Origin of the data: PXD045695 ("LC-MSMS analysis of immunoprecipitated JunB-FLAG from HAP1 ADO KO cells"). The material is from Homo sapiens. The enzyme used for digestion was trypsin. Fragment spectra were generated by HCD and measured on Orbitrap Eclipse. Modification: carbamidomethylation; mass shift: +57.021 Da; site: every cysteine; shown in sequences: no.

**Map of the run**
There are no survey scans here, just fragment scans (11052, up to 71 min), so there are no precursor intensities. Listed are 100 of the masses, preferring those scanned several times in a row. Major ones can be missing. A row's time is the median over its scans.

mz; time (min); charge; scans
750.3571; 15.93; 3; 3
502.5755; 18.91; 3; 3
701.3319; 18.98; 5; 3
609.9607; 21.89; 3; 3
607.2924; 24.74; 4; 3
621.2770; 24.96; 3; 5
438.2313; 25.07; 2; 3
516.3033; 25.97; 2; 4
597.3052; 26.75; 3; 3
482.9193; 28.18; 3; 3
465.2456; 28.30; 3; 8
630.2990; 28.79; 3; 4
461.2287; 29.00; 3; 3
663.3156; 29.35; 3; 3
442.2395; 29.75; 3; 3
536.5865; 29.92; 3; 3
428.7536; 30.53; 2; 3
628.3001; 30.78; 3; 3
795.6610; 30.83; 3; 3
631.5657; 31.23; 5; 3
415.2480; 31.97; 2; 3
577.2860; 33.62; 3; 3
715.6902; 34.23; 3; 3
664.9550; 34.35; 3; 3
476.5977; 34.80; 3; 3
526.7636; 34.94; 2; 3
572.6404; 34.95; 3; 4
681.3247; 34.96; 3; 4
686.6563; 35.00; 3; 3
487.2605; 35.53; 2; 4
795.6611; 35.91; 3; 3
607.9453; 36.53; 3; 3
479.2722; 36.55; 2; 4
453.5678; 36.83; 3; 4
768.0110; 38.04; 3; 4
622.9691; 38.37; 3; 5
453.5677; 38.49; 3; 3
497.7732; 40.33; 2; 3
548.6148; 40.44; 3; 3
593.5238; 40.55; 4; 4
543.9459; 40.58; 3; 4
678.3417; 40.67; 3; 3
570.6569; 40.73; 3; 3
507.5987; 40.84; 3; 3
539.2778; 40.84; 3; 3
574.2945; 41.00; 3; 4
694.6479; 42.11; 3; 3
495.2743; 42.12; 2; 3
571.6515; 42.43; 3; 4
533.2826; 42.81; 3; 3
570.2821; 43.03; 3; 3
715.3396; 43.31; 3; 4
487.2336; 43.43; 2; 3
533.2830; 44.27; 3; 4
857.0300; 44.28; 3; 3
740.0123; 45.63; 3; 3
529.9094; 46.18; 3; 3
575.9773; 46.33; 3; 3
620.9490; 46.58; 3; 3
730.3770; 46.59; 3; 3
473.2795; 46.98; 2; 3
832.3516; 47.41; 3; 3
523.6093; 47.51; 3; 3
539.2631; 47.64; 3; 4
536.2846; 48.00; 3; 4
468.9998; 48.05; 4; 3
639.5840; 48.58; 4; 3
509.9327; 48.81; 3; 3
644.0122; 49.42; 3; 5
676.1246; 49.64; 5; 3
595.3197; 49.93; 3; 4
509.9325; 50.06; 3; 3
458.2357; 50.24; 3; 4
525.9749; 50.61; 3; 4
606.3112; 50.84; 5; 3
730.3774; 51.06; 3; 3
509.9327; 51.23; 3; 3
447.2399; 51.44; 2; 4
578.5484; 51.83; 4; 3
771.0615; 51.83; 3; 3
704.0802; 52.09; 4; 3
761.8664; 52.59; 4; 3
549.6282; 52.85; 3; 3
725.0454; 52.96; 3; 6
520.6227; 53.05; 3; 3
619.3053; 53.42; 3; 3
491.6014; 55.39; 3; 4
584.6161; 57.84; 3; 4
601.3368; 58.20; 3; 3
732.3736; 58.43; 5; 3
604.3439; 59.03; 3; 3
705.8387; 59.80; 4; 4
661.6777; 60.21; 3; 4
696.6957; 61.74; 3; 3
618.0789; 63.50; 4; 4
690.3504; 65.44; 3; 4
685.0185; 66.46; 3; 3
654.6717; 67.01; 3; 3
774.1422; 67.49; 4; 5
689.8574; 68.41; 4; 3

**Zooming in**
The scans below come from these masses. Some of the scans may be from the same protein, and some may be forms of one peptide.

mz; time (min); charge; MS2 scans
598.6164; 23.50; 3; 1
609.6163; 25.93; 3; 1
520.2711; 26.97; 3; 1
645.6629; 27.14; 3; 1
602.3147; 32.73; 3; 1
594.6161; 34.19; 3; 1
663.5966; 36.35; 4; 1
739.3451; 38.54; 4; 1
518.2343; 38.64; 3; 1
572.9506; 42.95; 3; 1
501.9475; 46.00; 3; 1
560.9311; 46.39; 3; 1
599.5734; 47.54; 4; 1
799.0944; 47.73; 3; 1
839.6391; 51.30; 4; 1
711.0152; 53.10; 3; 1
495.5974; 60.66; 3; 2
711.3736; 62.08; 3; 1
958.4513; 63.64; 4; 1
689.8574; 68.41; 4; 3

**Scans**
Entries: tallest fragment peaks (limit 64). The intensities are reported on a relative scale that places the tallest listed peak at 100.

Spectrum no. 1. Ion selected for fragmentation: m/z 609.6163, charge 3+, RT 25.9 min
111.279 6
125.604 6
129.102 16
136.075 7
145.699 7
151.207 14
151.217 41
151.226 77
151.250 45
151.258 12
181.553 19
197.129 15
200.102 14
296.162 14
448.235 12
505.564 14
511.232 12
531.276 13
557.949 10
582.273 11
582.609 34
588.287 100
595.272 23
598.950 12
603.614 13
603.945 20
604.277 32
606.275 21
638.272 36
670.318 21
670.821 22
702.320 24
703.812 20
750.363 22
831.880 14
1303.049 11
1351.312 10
Proposed peptide: [Gln->pyro-Glu]-QLAQKYNCDKM[Oxidation]ICR
ID confidence: probable, 90%
Peak identities:
448.235 y3
595.272 y4
638.272 y9 2+
702.320 y10 2+
511.232 y11 3+
296.162 b3
531.276 y4-CH4SO
606.275 y9-CH4SO 2+
670.318 y10-CH4SO 2+
197.129 a2
588.287 precursor-CH4SO 3+
603.614 precursor-H2O 3+
603.945 precursor-NH3 3+
136.075 Y immonium
604.277 precursor-NH3 3+ isotope
670.821 y10-CH4SO 2+ isotope

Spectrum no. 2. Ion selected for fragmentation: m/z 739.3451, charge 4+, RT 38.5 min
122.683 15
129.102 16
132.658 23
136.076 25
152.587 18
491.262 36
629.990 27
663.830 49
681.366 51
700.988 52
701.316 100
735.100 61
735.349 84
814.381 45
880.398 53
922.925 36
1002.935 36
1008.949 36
Proposed peptide: unknown

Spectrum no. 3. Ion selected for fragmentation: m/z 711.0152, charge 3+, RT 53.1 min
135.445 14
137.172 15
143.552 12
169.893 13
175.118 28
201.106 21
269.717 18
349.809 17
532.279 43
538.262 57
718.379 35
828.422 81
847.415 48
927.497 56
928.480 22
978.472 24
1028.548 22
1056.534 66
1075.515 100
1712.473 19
Proposed peptide: LRAVDTDGVEPMESVLEDR
ID confidence: probable, 90%
Peak identities:
175.118 y1
532.279 y4
718.379 y6
847.415 y7
978.472 y8
1075.515 y9
538.262 y9 2+
828.422 b8
927.497 b9
1056.534 b10
1028.548 a10

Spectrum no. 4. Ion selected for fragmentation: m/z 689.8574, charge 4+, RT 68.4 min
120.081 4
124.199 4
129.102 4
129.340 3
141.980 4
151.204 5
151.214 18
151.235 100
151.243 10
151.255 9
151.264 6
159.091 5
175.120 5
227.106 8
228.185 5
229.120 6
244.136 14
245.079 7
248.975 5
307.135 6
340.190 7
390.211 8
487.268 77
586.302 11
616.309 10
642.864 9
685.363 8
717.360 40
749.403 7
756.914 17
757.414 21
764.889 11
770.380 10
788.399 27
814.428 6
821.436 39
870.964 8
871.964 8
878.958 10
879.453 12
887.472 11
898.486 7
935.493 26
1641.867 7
Proposed peptide: LPELFETGRQLLDEVEVATEPAGSR
ID confidence: secure, 99%
Peak identities:
175.120 y1
390.211 y4
487.268 y5
244.136 y5 2+
616.309 y6
717.360 y7
788.399 y8
887.472 y9
340.190 b3
642.864 b11 2+
756.914 b13 2+
1641.867 b14
821.436 b14 2+
870.964 b15 2+
935.493 b16 2+
770.380 y8-H2O
685.363 precursor-H2O 4+
227.106 int PE
229.120 int LD
245.079 int DE
120.081 F immonium
757.414 b13 2+ isotope

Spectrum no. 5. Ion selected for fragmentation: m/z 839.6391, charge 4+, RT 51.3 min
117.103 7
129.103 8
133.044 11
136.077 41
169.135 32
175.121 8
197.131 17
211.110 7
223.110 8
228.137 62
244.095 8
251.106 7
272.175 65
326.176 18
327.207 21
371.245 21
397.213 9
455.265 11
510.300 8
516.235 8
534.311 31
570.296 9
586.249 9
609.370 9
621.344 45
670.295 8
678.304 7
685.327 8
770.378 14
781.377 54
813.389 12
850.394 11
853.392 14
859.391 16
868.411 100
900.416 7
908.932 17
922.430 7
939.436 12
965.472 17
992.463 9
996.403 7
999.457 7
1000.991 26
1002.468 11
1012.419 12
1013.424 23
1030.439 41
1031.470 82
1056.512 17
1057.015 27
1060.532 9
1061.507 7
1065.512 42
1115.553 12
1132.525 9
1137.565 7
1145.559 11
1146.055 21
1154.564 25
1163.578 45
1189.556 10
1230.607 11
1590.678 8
Proposed peptide: VQVQDNEGCPVEALVKDNGNGTYSCSYVPR
ID confidence: secure, 99%
Peak identities:
175.121 y1
272.175 y2
371.245 y3
534.311 y4
621.344 y5
781.377 y6
868.411 y7
1031.470 y8
1132.525 y9
1189.556 y10
859.391 y15 2+
908.932 y16 2+
965.472 y17 2+
1000.991 y18 2+
1065.512 y19 2+
1163.578 y21 2+
228.137 b2
327.207 b3
455.265 b4
570.296 b5
813.389 b7
1030.439 b9
850.394 y7-H2O
900.416 y16-NH3 2+
1056.512 y19-H2O 2+
1154.564 y21-H2O 2+
211.110 b2-NH3
1012.419 b9-H2O
169.135 int PV-CO
197.131 int PV
223.110 int YS-CO
244.095 int QD
251.106 int YS
326.176 int PVE
397.213 int PVEA
510.300 int PVEAL
609.370 int PVEALV
133.044 C(cam) immonium
136.077 Y immonium
1057.015 y19-H2O 2+ isotope

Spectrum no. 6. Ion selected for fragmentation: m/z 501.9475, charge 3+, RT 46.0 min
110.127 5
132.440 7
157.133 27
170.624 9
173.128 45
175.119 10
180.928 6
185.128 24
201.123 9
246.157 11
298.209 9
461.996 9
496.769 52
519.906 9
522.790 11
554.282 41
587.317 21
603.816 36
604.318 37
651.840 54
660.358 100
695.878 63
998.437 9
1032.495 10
Proposed peptide: LALVDFGSREAVAR
ID confidence: secure, 99%
Peak identities:
175.119 y1
246.157 y2
496.769 y9 2+
554.282 y10 2+
603.816 y11 2+
660.358 y12 2+
695.878 y13 2+
185.128 b2
651.840 y12-NH3 2+
157.133 a2
604.318 y11 2+ isotope

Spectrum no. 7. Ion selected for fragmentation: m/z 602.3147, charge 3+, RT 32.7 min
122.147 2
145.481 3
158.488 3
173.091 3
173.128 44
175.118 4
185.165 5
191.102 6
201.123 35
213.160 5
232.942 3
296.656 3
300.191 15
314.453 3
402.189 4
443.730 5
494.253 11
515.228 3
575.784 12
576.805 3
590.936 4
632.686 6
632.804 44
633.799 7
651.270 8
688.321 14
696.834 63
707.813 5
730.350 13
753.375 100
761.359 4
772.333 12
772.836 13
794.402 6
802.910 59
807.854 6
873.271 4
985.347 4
Proposed peptide: SLVLQNYTRPEGGQSR
ID confidence: secure, 99%
Peak identities:
175.118 y1
730.350 y7
443.730 y8 2+
494.253 y9 2+
575.784 y10 2+
632.804 y11 2+
696.834 y12 2+
753.375 y13 2+
802.910 y14 2+
201.123 b2
300.191 b3
688.321 y12-NH3 2+
794.402 y14-NH3 2+
173.128 a2
185.165 int LV-CO
213.160 int LV

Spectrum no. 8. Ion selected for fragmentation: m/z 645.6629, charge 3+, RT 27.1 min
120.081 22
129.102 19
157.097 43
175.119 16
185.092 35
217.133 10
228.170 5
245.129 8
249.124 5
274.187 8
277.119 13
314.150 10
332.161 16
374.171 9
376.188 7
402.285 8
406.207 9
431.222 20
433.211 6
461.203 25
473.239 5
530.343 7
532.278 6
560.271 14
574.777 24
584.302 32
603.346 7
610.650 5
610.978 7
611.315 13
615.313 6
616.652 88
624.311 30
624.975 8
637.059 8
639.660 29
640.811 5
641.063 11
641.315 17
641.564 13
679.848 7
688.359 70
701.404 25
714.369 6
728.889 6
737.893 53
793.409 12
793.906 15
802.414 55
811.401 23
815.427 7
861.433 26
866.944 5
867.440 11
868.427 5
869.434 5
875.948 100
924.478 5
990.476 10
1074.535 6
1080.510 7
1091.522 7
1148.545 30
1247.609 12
Proposed peptide: SPFEVKVGTECGNQKVR
ID confidence: secure, 99%
Peak identities:
175.119 y1
274.187 y2
402.285 y3
530.343 y4
701.404 y6
861.433 y7
431.222 y7 2+
990.476 y8
1091.522 y9
1148.545 y10
574.777 y10 2+
1247.609 y11
624.311 y11 2+
737.893 y13 2+
802.414 y14 2+
875.948 y15 2+
584.302 y15 3+
924.478 y16 2+
616.652 y16 3+
185.092 b2
332.161 b3
461.203 b4
560.271 b5
688.359 b6
679.848 y12-NH3 2+
728.889 y13-H2O 2+
793.409 y14-H2O 2+
793.906 y14-NH3 2+
866.944 y15-H2O 2+
867.440 y15-NH3 2+
314.150 b3-H2O
157.097 a2
433.211 a4
532.278 a5
639.660 precursor-H2O 3+
217.133 int PF-CO
228.170 int VK
245.129 int PF
249.124 int FE-CO
277.119 int FE
374.171 int PFE
376.188 int FEV
473.239 int PFEV
120.081 F immonium

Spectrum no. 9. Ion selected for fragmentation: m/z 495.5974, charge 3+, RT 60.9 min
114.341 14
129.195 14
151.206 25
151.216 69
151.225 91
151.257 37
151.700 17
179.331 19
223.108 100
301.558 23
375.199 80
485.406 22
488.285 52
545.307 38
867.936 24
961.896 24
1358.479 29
Proposed peptide: M[Oxidation]TVSYTLKVAEAR
ID confidence: uncertain, 60%
Peak identities:
375.199 y3
545.307 y5

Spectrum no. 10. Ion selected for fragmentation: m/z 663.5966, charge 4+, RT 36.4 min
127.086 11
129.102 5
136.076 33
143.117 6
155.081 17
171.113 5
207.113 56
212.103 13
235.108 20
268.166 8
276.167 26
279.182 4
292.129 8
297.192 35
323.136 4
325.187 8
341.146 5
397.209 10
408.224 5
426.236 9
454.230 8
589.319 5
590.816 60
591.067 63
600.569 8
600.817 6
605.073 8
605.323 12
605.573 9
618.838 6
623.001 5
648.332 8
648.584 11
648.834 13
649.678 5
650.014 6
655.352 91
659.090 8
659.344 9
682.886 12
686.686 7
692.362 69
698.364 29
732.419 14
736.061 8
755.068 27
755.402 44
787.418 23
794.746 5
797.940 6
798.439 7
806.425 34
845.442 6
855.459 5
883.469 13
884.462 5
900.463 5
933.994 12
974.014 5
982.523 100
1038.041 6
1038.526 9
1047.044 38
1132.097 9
Proposed peptide: AYGPGIEPTGNMVKKRAEFTVETR
ID confidence: secure, 99%
Peak identities:
276.167 y2
605.323 y5
618.838 y10 2+
682.886 y11 2+
732.419 y12 2+
797.940 y13 2+
883.469 y15 2+
589.319 y15 3+
933.994 y16 2+
623.001 y16 3+
982.523 y17 2+
655.352 y17 3+
1047.044 y18 2+
698.364 y18 3+
736.061 y19 3+
1132.097 y20 2+
755.068 y20 3+
787.418 y21 3+
590.816 y21 4+
806.425 y22 3+
605.073 y22 4+
235.108 b2
292.129 b3
974.014 y17-NH3 2+
1038.041 y18-H2O 2+
1038.526 y18-NH3 2+
207.113 a2
659.090 precursor-H2O 4+
659.344 precursor-NH3 4+
884.462 precursor 3+
127.086 int GP-CO
143.117 int GI-CO
155.081 int GP
171.113 int GI
212.103 int GPG
268.166 int PGI
325.187 int GPGI
397.209 int PGIE
136.076 Y immonium
591.067 y21 4+ isotope
755.402 y20 3+ isotope
798.439 y13 2+ isotope

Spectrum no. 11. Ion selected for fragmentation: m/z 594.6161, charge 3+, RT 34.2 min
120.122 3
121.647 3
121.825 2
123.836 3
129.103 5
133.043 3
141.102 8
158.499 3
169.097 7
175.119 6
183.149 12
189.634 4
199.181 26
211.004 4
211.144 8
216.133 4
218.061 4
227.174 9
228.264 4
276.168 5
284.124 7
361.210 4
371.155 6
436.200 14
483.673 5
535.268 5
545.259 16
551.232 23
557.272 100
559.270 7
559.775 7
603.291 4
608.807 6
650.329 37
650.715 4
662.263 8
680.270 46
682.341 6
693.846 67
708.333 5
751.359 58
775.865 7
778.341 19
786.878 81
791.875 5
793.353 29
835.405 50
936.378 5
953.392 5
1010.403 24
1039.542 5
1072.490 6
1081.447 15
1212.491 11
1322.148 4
Proposed peptide: LLSKQMAGCLEDCTR
ID confidence: secure, 99%
Peak identities:
175.119 y1
276.168 y2
436.200 y3
551.232 y4
680.270 y5
793.353 y6
953.392 y7
1010.403 y8
1081.447 y9
1212.491 y10
778.341 y13 2+
227.174 b2
662.263 y5-H2O
199.181 a2
133.043 C(cam) immonium

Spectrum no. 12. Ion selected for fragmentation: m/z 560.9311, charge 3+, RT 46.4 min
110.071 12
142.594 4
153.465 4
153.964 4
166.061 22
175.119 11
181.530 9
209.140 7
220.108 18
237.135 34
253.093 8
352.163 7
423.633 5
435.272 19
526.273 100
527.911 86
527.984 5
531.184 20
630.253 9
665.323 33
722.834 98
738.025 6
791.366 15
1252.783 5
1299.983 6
Proposed peptide: VHDYDMRVDDFLR
ID confidence: secure, 99%
Peak identities:
175.119 y1
435.272 y3
665.323 y5
526.273 y8 2+
722.834 y11 2+
791.366 y12 2+
527.911 y12 3+
237.135 b2
352.163 b3
630.253 b5
209.140 a2
253.093 int HD
531.184 int HDYD
110.071 H immonium

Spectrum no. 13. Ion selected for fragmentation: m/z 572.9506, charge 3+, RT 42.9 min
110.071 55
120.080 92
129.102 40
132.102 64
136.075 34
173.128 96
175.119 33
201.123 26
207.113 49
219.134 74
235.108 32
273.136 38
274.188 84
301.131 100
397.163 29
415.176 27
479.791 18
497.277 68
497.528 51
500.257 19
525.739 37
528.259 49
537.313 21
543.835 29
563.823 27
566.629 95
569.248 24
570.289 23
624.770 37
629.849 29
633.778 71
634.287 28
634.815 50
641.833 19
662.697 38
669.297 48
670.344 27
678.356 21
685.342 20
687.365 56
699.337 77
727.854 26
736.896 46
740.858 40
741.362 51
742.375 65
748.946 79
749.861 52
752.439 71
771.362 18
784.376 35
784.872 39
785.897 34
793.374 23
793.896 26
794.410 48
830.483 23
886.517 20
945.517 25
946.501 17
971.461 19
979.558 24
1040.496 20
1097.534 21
Proposed peptide: HYNIPVRVCEETSL
ID confidence: secure, 99%
Peak identities:
132.102 y1
219.134 y2
301.131 b2
415.176 b3
528.259 b4
979.558 b8
570.289 b9 2+
634.815 b10 2+
699.337 b11 2+
749.861 b12 2+
793.374 b13 2+
201.123 y2-H2O
397.163 b3-H2O
740.858 b12-H2O 2+
784.376 b13-H2O 2+
784.872 b13-NH3 2+
273.136 a2
110.071 H immonium
136.075 Y immonium
741.362 b12-H2O 2+ isotope

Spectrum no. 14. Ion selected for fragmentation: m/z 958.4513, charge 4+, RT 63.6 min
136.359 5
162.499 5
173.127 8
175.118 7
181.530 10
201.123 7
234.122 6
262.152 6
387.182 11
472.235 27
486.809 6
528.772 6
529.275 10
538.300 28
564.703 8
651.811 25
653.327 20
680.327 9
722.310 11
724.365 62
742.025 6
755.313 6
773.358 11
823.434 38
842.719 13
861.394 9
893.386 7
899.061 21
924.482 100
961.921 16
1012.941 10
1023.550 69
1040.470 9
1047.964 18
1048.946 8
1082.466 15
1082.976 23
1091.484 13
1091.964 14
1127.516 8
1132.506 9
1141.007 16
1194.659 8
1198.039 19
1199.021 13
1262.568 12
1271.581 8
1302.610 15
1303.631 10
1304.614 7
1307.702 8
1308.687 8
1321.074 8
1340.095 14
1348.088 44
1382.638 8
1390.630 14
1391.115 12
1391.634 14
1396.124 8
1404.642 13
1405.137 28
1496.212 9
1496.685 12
Proposed peptide: RRTDEDAVLMDGMTESDTASVNENGLVTVADYISR
ID confidence: secure, 99%
Peak identities:
175.118 y1
262.152 y2
538.300 y4
653.327 y5
724.365 y6
823.434 y7
924.482 y8
1023.550 y9
1307.702 y12
773.358 b6
387.182 b6 2+
472.235 b8 2+
528.772 b9 2+
1302.610 b11
651.811 b11 2+
680.327 b12 2+
961.921 b17 2+
1047.964 b19 2+
1091.484 b20 2+
1141.007 b21 2+
1198.039 b22 2+
1262.568 b23 2+
1348.088 b25 2+
899.061 b25 3+
1404.642 b26 2+
1082.466 b20-H2O 2+
1082.976 b20-NH3 2+
1132.506 b21-NH3 2+
1396.124 b26-NH3 2+
173.127 int VT-CO
201.123 int VT
1405.137 b26 2+ isotope

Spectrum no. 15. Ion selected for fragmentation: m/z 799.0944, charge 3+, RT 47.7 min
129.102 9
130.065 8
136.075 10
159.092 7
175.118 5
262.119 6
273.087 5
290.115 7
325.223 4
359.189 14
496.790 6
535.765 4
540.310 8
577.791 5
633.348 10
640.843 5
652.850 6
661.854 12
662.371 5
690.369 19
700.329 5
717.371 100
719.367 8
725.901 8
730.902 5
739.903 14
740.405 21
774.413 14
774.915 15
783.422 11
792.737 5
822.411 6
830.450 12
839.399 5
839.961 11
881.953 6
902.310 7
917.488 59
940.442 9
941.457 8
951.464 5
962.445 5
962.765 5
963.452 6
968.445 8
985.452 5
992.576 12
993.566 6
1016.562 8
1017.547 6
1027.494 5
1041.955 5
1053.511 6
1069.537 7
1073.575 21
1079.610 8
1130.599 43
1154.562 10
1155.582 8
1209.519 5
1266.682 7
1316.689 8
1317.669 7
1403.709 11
Proposed peptide: KPVKHTAMVSWGGVSIPNSPFR
ID confidence: probable, 90%
Peak identities:
175.118 y1
717.371 y6
359.189 y6 2+
830.450 y7
917.488 y8
1016.562 y9
1073.575 y10
1130.599 y11
1316.689 y12
1403.709 y13
325.223 b3
992.576 b9
496.790 b9 2+
1079.610 b10
540.310 b10 2+
633.348 b11 2+
661.854 b12 2+
690.369 b13 2+
739.903 b14 2+
783.422 b15 2+
839.961 b16 2+
652.850 b12-H2O 2+
730.902 b14-H2O 2+
774.413 b15-H2O 2+
774.915 b15-NH3 2+
159.092 W immonium
740.405 b14 2+ isotope

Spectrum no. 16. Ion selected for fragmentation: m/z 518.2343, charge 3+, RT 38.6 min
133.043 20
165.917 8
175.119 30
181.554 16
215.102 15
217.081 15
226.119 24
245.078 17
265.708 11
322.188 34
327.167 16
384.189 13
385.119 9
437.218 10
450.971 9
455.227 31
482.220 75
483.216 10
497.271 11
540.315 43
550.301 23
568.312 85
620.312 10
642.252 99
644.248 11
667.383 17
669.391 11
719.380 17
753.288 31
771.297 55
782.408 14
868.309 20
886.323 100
Proposed peptide: APQTGIVDECCFR
ID confidence: secure, 99%
Peak identities:
175.119 y1
322.188 y2
482.220 y3
642.252 y4
771.297 y5
886.323 y6
455.227 b5
568.312 b6
667.383 b7
782.408 b8
753.288 y5-H2O
868.309 y6-H2O
437.218 b5-H2O
550.301 b6-H2O
540.315 a6
215.102 int VD
217.081 int DE-CO
226.119 int PQ
245.078 int DE
327.167 int PQT
384.189 int PQTG
497.271 int PQTGI
133.043 C(cam) immonium

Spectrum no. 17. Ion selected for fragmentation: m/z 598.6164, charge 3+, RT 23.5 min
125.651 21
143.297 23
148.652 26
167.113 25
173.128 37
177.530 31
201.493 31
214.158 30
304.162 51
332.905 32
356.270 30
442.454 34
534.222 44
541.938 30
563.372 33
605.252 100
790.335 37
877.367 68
Proposed peptide: LSAMKSAVESGQADDER
ID confidence: probable, 90%
Peak identities:
304.162 y2
534.222 y4
605.252 y5
790.335 y7
877.367 y8
173.128 a2

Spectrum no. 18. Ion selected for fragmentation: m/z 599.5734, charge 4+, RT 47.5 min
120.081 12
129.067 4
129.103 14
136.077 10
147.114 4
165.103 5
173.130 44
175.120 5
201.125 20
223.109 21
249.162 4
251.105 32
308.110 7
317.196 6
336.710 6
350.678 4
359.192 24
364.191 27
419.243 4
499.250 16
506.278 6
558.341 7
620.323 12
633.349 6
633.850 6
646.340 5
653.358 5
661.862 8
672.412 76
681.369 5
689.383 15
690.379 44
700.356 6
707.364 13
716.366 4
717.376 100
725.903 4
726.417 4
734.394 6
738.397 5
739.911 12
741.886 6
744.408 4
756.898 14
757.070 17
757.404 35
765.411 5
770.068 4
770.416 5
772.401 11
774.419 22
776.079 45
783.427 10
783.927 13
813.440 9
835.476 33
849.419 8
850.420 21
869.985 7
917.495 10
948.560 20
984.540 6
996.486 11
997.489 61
The same neutral mass as scan 15, at another charge and at about the same time. The peaks in common include scan 15's b12 2+, b13 2+, b14 2+, b15 2+, y1, y6, y6 2+ and y8.
Proposed peptide: KPVKHTAMVSWGGVSIPNSPFR
ID confidence: probable, 90%
Peak identities:
175.120 y1
419.243 y3
506.278 y4
620.323 y5
717.376 y6
359.192 y6 2+
917.495 y8
633.349 b11 2+
661.862 b12 2+
690.379 b13 2+
739.911 b14 2+
783.427 b15 2+
700.356 y6-NH3
350.678 y6-NH3 2+
813.440 y7-NH3
653.358 b12-NH3 2+
681.369 b13-H2O 2+
774.419 b15-H2O 2+
120.081 F immonium
633.850 b11 2+ isotope
783.927 b15 2+ isotope
Looks chimeric with: TVFCMQLAAR, charge 2, m/z 598.80; its peaks: b2 201.125, y3 317.196, y5 558.341, y6 689.383, y7 849.419, y8 996.486

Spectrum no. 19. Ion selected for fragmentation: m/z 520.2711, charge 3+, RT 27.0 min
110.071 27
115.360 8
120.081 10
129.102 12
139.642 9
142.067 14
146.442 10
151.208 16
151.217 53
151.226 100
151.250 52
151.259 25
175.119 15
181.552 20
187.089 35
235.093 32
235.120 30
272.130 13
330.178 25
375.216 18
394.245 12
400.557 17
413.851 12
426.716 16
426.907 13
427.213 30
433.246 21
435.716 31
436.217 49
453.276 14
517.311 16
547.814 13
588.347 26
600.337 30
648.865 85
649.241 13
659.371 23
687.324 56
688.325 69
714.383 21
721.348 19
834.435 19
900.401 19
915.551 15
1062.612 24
Proposed peptide: MMPHFQKAATQLR
ID confidence: secure, 99%
Peak identities:
175.119 y1
517.311 y4
588.347 y5
394.245 y7 2+
915.551 y8
1062.612 y9
600.337 y10 2+
648.865 y11 2+
714.383 y12 2+
235.093 a2
110.071 H immonium
120.081 F immonium

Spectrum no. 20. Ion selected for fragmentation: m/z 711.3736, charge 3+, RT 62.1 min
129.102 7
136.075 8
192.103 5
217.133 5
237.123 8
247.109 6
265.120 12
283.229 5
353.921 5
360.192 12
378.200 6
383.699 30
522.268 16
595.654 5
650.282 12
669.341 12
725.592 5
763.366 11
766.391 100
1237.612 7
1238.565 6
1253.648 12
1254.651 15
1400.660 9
Proposed peptide: YTILIKYGGDEIPFSPYR
ID confidence: probable, 90%
Peak identities:
522.268 y4
669.341 y5
766.391 y6
383.699 y6 2+
1400.660 y12
265.120 b2
378.200 b3
1253.648 b11
247.109 b2-H2O
360.192 b3-H2O
237.123 a2
136.075 Y immonium
1254.651 b11 isotope

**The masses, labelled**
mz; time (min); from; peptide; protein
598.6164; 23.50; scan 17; LSAMKSAVESGQADDER; IGBP1
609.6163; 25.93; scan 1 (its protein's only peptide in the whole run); [Gln->pyro-Glu]-QLAQKYNCDKM[Oxidation]ICR; UBA52 (rests on one peptide)
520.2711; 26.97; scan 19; MMPHFQKAATQLR; PDIA5
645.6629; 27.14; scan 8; SPFEVKVGTECGNQKVR; FLNA
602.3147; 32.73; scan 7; SLVLQNYTRPEGGQSR; GLI3
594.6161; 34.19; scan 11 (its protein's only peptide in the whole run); LLSKQMAGCLEDCTR; POLRMT (rests on one peptide)
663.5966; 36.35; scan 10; AYGPGIEPTGNMVKKRAEFTVETR; FLNA
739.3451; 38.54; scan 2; no label; -
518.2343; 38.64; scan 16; APQTGIVDECCFR; IGF1
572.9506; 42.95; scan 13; HYNIPVRVCEETSL; OTULIN
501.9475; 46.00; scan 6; LALVDFGSREAVAR; GATC
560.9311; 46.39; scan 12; VHDYDMRVDDFLR; YTHDC1
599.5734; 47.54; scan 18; KPVKHTAMVSWGGVSIPNSPFR; FLNA
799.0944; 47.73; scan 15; KPVKHTAMVSWGGVSIPNSPFR; FLNA
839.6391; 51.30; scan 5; VQVQDNEGCPVEALVKDNGNGTYSCSYVPR; FLNA
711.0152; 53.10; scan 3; LRAVDTDGVEPMESVLEDR; GATC
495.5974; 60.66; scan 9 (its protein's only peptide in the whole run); M[Oxidation]TVSYTLKVAEAR (uncertain); BEST4, if the peptide is right (rests on one peptide)
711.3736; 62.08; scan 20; YTILIKYGGDEIPFSPYR; FLNA
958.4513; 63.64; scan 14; RRTDEDAVLMDGMTESDTASVNENGLVTVADYISR; FXR1
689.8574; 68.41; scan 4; LPELFETGRQLLDEVEVATEPAGSR; IGBP1

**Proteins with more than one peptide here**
- Scans 3 and 6: 2 peptides of Glutamyl-tRNA(Gln) amidotransferase subunit C, mitochondrial (GATC, O43716). These scans cover residues 43-56 and 67-85 of its 136 residues.
- Scans 4 and 17: 2 peptides of Immunoglobulin-binding protein 1 (IGBP1, P78318). These scans cover residues 12-36 and 172-188 of its 339 residues.
- Scans 5, 8, 10, 15, 18 and 20: 5 peptides of Filamin-A (FLNA, P21333). These scans cover residues 286-309, 564-580, 709-760 and 1616-1633 of its 2647 residues.